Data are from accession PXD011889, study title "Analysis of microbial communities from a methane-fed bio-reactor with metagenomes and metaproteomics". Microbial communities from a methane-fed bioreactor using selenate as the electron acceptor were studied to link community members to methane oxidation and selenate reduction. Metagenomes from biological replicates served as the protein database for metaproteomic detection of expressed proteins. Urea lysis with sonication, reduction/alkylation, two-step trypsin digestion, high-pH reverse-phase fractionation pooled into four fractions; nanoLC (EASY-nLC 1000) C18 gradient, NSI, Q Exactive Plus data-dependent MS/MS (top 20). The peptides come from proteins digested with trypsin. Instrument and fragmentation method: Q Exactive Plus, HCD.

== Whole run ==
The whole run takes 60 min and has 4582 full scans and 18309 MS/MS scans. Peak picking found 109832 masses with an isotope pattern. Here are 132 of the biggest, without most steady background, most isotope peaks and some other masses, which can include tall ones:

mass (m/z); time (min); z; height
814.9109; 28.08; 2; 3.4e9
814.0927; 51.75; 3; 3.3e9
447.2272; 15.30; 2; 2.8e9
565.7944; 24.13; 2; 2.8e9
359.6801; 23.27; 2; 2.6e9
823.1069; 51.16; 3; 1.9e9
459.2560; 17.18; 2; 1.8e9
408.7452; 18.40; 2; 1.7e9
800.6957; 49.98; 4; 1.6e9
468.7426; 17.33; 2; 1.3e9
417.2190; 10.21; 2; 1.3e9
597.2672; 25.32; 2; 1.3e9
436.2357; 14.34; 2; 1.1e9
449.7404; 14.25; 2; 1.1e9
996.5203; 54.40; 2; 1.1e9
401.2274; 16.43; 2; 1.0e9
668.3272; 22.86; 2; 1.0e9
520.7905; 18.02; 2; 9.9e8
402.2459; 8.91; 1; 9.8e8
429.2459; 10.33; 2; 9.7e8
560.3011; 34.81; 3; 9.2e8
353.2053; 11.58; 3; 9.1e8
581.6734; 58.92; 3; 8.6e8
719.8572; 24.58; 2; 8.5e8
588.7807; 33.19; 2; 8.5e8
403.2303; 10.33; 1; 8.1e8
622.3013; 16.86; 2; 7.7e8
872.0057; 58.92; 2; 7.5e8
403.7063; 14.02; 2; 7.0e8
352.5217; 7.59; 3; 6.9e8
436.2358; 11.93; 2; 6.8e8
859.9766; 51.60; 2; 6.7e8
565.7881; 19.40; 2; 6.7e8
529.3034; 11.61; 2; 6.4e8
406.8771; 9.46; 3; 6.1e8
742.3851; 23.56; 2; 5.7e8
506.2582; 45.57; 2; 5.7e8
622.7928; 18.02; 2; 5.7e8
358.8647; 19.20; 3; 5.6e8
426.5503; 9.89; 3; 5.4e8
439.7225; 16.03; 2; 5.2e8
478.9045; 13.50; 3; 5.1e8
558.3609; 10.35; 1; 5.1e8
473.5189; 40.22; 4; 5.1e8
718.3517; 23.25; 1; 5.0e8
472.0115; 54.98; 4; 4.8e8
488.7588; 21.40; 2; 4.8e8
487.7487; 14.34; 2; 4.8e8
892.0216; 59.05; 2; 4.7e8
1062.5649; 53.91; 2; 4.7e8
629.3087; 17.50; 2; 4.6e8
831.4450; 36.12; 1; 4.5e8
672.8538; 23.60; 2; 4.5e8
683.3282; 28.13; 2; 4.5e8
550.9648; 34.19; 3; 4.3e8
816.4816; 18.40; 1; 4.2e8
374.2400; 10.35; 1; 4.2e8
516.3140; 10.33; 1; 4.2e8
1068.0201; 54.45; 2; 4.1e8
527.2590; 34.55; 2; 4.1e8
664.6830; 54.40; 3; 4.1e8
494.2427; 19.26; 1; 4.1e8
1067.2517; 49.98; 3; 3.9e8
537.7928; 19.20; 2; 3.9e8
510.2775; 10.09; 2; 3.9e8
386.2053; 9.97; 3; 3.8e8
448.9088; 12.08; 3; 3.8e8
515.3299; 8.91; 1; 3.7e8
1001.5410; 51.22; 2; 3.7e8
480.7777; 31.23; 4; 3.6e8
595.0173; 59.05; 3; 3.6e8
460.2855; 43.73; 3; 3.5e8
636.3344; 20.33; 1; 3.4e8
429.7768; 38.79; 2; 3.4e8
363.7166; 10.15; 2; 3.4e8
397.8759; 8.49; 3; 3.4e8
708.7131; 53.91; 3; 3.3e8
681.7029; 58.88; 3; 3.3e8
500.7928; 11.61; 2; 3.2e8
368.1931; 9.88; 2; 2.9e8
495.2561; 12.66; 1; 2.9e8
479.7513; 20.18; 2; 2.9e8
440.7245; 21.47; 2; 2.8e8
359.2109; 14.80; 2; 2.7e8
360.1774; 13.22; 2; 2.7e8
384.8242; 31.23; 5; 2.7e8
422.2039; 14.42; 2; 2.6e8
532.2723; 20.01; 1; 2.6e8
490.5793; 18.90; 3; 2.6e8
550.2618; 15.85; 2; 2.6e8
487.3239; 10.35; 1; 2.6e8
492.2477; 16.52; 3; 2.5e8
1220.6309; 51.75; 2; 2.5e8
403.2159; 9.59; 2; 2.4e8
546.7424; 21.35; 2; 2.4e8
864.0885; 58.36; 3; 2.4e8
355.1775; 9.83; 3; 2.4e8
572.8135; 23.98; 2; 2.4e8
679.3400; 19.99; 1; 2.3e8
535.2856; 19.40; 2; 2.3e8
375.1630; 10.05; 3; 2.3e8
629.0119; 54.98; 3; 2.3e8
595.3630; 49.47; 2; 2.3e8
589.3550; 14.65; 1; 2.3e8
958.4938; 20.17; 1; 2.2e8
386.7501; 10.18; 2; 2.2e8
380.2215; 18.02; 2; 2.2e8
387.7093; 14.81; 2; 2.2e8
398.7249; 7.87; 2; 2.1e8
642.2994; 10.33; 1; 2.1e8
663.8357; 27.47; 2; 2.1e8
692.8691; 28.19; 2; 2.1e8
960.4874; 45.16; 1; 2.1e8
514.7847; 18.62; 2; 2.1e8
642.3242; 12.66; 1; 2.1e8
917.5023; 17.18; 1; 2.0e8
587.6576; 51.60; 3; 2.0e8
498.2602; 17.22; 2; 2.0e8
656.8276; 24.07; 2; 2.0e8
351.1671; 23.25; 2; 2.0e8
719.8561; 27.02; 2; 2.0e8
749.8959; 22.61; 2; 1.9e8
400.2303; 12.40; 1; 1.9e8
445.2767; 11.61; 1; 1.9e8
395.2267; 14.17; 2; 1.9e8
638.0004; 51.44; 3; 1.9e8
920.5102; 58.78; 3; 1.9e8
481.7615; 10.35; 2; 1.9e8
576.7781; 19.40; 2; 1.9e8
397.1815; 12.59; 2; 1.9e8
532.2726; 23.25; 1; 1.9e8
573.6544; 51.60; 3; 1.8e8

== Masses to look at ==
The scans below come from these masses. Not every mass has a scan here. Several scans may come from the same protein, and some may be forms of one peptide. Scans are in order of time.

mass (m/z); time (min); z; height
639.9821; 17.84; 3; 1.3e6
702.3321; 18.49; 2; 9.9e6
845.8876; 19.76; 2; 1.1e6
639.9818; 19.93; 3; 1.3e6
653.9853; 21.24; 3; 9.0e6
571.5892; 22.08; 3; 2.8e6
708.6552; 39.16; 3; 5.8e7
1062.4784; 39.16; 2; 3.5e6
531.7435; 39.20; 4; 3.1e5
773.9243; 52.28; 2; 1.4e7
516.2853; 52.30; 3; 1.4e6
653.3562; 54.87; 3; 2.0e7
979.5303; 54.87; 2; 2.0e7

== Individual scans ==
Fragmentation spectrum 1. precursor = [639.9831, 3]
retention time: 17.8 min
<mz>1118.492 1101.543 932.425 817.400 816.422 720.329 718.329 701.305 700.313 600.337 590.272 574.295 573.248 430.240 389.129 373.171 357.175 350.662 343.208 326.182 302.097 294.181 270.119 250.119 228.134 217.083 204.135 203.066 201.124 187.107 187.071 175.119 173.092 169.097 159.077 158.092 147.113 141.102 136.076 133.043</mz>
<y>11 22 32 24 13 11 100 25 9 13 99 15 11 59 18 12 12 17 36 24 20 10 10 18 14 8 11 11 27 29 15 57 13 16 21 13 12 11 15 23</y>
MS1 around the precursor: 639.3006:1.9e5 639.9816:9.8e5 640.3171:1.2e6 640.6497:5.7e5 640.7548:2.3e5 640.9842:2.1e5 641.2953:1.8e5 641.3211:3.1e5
Identified fragments:
* 175.12 = y1
* 343.21 = y3
* 430.24 = y4
* 590.27 = y5
* 718.33 = y6
* 817.40 = y7
* 932.43 = y8
* 1118.49 = y10
* 600.34 = b6
* 1101.54 = b11
* 158.09 = y1-NH3
* 326.18 = y3-NH3
* 573.25 = y5-NH3
* 700.31 = y6-H2O
* 701.31 = y6-NH3
* 350.66 = y6-H2O(2+)
* 141.10 = internal PA-CO
* 159.08 = internal DA-CO
* 169.10 = internal PA
* 173.09 = internal AT
* 187.07 = internal DA
* 201.12 = internal LS
* 203.07 = internal SD
* 228.13 = internal VQ
* 302.10 = internal DAD
* 373.17 = internal EATA
* 389.13 = internal SDAD
* 133.04 = imm. C(cam)
Top hit: VKEATALSDADVQC[Carbamidomethyl]SPAR, probability 99%

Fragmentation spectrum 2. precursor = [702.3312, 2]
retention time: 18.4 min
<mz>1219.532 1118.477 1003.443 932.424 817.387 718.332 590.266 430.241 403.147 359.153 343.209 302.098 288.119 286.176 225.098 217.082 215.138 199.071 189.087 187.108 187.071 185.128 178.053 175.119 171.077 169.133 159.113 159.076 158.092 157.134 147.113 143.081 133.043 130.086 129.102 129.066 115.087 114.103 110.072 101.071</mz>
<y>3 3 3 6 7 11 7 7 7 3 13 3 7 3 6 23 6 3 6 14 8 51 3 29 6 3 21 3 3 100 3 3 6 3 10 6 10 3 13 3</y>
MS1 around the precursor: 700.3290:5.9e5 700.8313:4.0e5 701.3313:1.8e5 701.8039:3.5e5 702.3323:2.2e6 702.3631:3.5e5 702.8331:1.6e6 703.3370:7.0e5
Identified fragments:
* 175.12 = y1
* 343.21 = y3
* 430.24 = y4
* 590.27 = y5
* 718.33 = y6
* 817.39 = y7
* 932.42 = y8
* 1003.44 = y9
* 1118.48 = y10
* 1219.53 = y11
* 185.13 = b2
* 286.18 = b3
* 158.09 = y1-NH3
* 157.13 = a2
* 159.08 = internal DA-CO
* 187.07 = internal DA
* 189.09 = internal TD-CO
* 199.07 = internal TD-H2O
* 215.14 = internal LT
* 217.08 = internal TD
* 288.12 = internal TDA
* 302.10 = internal DAD
* 403.15 = internal TDAD
* 101.07 = imm. Q
* 133.04 = imm. C(cam)
Top hit: ALTDADVQC[Carbamidomethyl]SPAR, probability 99%

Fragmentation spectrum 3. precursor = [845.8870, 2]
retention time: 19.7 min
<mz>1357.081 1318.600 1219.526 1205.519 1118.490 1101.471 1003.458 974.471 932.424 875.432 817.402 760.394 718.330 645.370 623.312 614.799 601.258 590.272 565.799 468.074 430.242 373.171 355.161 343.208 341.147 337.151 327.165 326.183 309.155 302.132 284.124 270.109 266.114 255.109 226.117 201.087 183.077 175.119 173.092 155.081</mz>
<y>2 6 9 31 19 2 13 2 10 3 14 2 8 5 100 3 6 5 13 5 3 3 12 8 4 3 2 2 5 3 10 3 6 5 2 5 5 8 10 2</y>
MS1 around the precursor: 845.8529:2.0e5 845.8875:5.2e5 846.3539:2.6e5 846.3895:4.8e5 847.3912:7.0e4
Against scan 1, this peptide measures about 227.17 Da lighter. Recurring here: scan 1's y1, y3, y4, y5, y6, y7, y8 and y10. Moved by the same mass: that scan's b6 to 373.17 (b4 here).
Identified fragments:
* 175.12 = y1
* 343.21 = y3
* 430.24 = y4
* 590.27 = y5
* 718.33 = y6
* 817.40 = y7
* 932.42 = y8
* 1003.46 = y9
* 1118.49 = y10
* 1205.52 = y11
* 1318.60 = y12
* 201.09 = b2
* 302.13 = b3
* 373.17 = b4
* 326.18 = y3-NH3
* 1101.47 = y10-NH3
* 183.08 = b2-H2O
* 284.12 = b3-H2O
* 355.16 = b4-H2O
* 173.09 = a2
Top hit: EATALSDADVQC[Carbamidomethyl]SPAR, probability 99%

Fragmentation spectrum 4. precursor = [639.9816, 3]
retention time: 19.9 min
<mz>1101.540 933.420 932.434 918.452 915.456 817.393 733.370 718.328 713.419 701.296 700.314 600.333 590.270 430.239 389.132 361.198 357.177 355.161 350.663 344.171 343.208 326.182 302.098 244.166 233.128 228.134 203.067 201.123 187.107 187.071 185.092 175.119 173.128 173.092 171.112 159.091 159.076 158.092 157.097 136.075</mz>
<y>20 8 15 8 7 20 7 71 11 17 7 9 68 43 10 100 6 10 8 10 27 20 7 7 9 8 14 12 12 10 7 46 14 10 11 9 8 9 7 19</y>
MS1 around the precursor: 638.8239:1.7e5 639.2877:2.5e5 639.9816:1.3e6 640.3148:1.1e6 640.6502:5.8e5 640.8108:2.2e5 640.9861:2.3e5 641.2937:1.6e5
Same precursor as scan 1, but 2 min later. Shared peaks include that scan's b6, b11, y1, y3, y4, y5, y6 and y7.
Identified fragments:
* 175.12 = y1
* 343.21 = y3
* 430.24 = y4
* 590.27 = y5
* 718.33 = y6
* 817.39 = y7
* 600.33 = b6
* 713.42 = b7
* 1101.54 = b11
* 158.09 = y1-NH3
* 326.18 = y3-NH3
* 700.31 = y6-H2O
* 701.30 = y6-NH3
* 350.66 = y6-H2O(2+)
* 157.10 = internal SP-CO
* 159.08 = internal DA-CO
* 173.09 = internal AT
* 173.13 = internal LS-CO
* 185.09 = internal SP
* 187.07 = internal DA
* 201.12 = internal LS
* 203.07 = internal SD
* 228.13 = internal VQ
* 302.10 = internal DAD
* 389.13 = internal SDAD
Top hit: VKEATALSDADVQC[Carbamidomethyl]SPAR, probability 99%

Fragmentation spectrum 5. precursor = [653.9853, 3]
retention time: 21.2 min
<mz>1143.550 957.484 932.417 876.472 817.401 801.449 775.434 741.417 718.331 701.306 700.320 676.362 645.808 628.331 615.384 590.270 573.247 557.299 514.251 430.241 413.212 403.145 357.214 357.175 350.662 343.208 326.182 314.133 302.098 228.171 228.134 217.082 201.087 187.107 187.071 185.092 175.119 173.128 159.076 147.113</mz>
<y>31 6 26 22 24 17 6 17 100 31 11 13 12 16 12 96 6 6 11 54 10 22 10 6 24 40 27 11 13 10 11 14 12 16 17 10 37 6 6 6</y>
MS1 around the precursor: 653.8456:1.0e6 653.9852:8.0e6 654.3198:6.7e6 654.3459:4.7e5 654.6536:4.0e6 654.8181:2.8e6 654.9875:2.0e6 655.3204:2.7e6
Identified fragments: nothing assigned
Top hit: none found

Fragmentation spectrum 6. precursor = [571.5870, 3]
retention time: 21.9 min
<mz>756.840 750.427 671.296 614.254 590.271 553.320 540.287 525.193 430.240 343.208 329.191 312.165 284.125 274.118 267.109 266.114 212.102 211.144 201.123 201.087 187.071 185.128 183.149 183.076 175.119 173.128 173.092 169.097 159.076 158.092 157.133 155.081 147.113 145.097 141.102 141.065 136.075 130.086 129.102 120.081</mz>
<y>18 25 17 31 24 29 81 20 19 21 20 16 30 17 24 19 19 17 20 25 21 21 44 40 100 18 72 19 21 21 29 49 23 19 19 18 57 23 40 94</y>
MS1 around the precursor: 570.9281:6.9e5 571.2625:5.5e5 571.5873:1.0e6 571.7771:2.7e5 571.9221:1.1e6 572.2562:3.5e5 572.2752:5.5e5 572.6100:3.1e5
Identified fragments:
* 175.12 = y1
* 343.21 = y3
* 430.24 = y4
* 590.27 = y5
* 614.25 = y11(2+)
* 756.84 = y14(2+)
* 201.09 = b2
* 158.09 = y1-NH3
* 183.08 = b2-H2O
* 284.13 = b3-H2O
* 173.09 = a2
Top hit: EATALSDADVQC[Carbamidomethyl]SPAR with a sodium ion in place of a proton (+21.982 Da); the site is not settled, probability 40%

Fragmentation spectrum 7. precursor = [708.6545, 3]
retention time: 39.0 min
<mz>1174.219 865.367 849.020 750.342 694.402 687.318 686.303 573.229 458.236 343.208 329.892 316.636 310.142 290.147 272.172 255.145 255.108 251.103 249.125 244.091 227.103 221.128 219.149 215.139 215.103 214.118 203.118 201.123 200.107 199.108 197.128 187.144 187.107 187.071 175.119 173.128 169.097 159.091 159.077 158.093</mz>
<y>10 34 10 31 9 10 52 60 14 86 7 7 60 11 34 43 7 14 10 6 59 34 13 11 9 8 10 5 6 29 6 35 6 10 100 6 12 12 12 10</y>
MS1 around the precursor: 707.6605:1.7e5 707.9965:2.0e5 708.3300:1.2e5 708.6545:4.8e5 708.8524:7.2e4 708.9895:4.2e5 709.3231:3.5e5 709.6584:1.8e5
Identified fragments:
* 175.12 = y1
* 272.17 = y2
* 343.21 = y3
* 458.24 = y4
* 750.34 = y6
* 865.37 = y7
* 573.23 = b5
* 686.30 = b6
* 158.09 = y1-NH3
* 255.15 = y2-NH3
* 255.11 = b2-NH3
* 159.08 = internal DA-CO
* 169.10 = internal AP
* 187.07 = internal DA
* 187.11 = internal VD-CO
* 199.11 = internal PE-CO
* 215.10 = internal VD
* 221.13 = internal TF-CO
* 227.10 = internal PE
* 249.13 = internal TF
Top hit: DRDADLPETFVDYEDAPR, probability 90%

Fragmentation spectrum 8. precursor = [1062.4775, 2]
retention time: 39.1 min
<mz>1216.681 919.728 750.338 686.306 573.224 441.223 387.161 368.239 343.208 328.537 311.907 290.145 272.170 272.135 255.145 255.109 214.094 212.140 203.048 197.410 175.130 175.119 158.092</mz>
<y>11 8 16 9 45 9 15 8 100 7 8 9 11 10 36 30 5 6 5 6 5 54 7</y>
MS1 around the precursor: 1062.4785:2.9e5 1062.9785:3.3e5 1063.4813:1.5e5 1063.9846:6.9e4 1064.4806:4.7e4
Same neutral mass as scan 7, in a different charge state and at about the same time. Shared peaks include that scan's b5, b6, y1, y2, y3 and y6.
Identified fragments:
* 175.12 = y1
* 272.17 = y2
* 343.21 = y3
* 750.34 = y6
* 272.14 = b2
* 387.16 = b3
* 573.22 = b5
* 686.31 = b6
* 158.09 = y1-NH3
* 255.15 = y2-NH3
* 255.11 = b2-NH3
Top hit: DRDADLPETFVDYEDAPR, probability 90%

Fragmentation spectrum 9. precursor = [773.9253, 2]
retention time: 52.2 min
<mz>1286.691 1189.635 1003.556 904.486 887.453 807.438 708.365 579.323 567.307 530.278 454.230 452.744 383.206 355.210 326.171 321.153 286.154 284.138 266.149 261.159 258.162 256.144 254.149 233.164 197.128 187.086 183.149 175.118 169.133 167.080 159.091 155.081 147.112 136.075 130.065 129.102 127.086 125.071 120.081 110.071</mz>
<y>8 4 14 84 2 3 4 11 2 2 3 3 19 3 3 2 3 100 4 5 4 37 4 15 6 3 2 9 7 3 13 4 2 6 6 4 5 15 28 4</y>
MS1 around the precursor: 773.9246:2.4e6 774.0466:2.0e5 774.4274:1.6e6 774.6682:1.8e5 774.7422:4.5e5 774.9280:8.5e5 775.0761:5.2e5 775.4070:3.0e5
Identified fragments:
* 175.12 = y1
* 579.32 = y5
* 708.37 = y6
* 807.44 = y7
* 904.49 = y8
* 452.74 = y8(2+)
* 1003.56 = y9
* 1189.64 = y10
* 1286.69 = y11
* 261.16 = b2
* 321.15 = y2-NH3
* 887.45 = y8-NH3
* 233.16 = a2
* 169.13 = internal VP-CO
* 197.13 = internal VP
* 256.14 = internal PW-CO
* 258.16 = internal WV-CO
* 284.14 = internal PW
* 286.15 = internal WV
* 326.17 = internal PVE
* 383.21 = internal PWV
* 454.23 = internal PVEAG
* 120.08 = imm. F
* 136.08 = imm. Y
* 159.09 = imm. W
Top hit: FLPWVPVEAGIYR, probability 99%

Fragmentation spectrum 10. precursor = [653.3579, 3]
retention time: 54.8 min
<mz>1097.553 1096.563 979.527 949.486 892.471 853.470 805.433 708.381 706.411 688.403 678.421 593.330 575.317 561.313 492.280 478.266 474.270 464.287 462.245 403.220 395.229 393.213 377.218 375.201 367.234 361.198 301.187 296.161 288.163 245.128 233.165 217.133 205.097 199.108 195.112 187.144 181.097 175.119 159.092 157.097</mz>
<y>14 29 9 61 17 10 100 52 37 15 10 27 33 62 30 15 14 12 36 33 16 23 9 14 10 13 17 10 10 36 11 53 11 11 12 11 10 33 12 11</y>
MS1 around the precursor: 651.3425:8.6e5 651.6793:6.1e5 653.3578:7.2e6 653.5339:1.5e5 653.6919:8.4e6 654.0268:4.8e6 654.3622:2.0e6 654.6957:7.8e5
Identified fragments:
* 175.12 = y1
* 361.20 = y2
* 462.25 = y3
* 561.31 = y4
* 708.38 = y5
* 805.43 = y6
* 403.22 = y6(2+)
* 892.47 = y7
* 949.49 = y8
* 1096.56 = y9
* 157.10 = b2
* 979.53 = precursor(2+)
* 181.10 = internal PT-H2O
* 195.11 = internal PP
* 199.11 = internal PT
* 205.10 = internal FG
* 217.13 = internal PF-CO
* 245.13 = internal PF
* 296.16 = internal PPT
* 393.21 = internal PPPT
* 395.23 = internal PPTV
* 492.28 = internal PPPTV
* 593.33 = internal PPPTVT
* 159.09 = imm. W
Top hit: GVPPPTVTLFGSPFVTWR, probability 99%

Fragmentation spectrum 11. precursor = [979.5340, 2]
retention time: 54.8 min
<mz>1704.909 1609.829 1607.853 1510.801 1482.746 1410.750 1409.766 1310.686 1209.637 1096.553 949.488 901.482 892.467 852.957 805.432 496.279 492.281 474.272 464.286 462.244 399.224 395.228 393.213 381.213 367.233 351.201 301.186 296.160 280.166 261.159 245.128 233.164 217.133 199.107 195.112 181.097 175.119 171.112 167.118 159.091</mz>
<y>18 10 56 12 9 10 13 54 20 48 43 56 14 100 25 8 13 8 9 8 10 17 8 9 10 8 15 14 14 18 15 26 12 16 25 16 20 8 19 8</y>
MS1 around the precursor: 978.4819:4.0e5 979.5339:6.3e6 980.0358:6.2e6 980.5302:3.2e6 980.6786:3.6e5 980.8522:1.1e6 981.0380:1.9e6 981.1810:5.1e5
The same neutral mass as scan 10, in a different charge state and at about the same time. Shared peaks include scan 10's y1, y3, y6, y7, y8 and y9.
Identified fragments:
* 175.12 = y1
* 462.24 = y3
* 805.43 = y6
* 892.47 = y7
* 949.49 = y8
* 1096.55 = y9
* 1209.64 = y10
* 1310.69 = y11
* 1409.77 = y12
* 1510.80 = y13
* 1607.85 = y14
* 1704.91 = y15
* 852.96 = y15(2+)
* 901.48 = y16(2+)
* 351.20 = b4
* 167.12 = internal PP-CO
* 171.11 = internal PT-CO
* 181.10 = internal PT-H2O
* 195.11 = internal PP
* 199.11 = internal PT
* 217.13 = internal PF-CO
* 233.16 = internal LF-CO
* 245.13 = internal PF
* 261.16 = internal LF
* 296.16 = internal PPT
* 393.21 = internal PPPT
* 395.23 = internal PPTV
* 399.22 = internal PTVT
* 492.28 = internal PPPTV
* 496.28 = internal PPTVT
* 159.09 = imm. W
Top hit: GVPPPTVTLFGSPFVTWR, probability 99%

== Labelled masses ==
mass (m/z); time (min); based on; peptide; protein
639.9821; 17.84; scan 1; VKEATALSDADVQC[Carbamidomethyl]SPAR; a variant or close relative of Type 2A encapsulin shell protein SrpI-like domain-containing protein (A0A9W6GV50)
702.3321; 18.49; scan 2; ALTDADVQC[Carbamidomethyl]SPAR; Type 2A encapsulin shell protein SrpI-like domain-containing protein (A0A9W6GV50)
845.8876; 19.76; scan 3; EATALSDADVQC[Carbamidomethyl]SPAR; a variant or close relative of Type 2A encapsulin shell protein SrpI-like domain-containing protein (A0A9W6GV50)
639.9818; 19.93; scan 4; VKEATALSDADVQC[Carbamidomethyl]SPAR; a variant or close relative of Type 2A encapsulin shell protein SrpI-like domain-containing protein (A0A9W6GV50)
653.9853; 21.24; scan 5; not assigned; -
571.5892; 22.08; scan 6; EATALSDADVQC[Carbamidomethyl]SPAR with a sodium ion in place of a proton (+21.982 Da) (unlocalised) (only a guess); a variant or close relative of Type 2A encapsulin shell protein SrpI-like domain-containing protein (A0A9W6GV50), if the peptide is right
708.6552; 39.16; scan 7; DRDADLPETFVDYEDAPR; Type 2A encapsulin shell protein SrpI-like domain-containing protein (A0A9W6GV50)
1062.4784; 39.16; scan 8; DRDADLPETFVDYEDAPR; Type 2A encapsulin shell protein SrpI-like domain-containing protein (A0A9W6GV50)
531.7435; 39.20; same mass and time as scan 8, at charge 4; DRDADLPETFVDYEDAPR; Type 2A encapsulin shell protein SrpI-like domain-containing protein (A0A9W6GV50)
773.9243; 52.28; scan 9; FLPWVPVEAGIYR; Type 2A encapsulin shell protein SrpI-like domain-containing protein (A0A9W6GV50)
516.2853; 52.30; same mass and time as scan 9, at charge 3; FLPWVPVEAGIYR; Type 2A encapsulin shell protein SrpI-like domain-containing protein (A0A9W6GV50)
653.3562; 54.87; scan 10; GVPPPTVTLFGSPFVTWR; a variant or close relative of Type 2A encapsulin shell protein SrpI-like domain-containing protein (A0A9W6GV50)
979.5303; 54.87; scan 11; GVPPPTVTLFGSPFVTWR; a variant or close relative of Type 2A encapsulin shell protein SrpI-like domain-containing protein (A0A9W6GV50)

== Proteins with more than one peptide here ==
- Scans 1, 2, 3, 4, 7, 8, 9, 10 and 11: 6 peptides of Type 2A encapsulin shell protein SrpI-like domain-containing protein (LMG27198_24460, A0A9W6GV50, Methylocystis echinoides) or of its close relatives. Scan 6 may belong here too.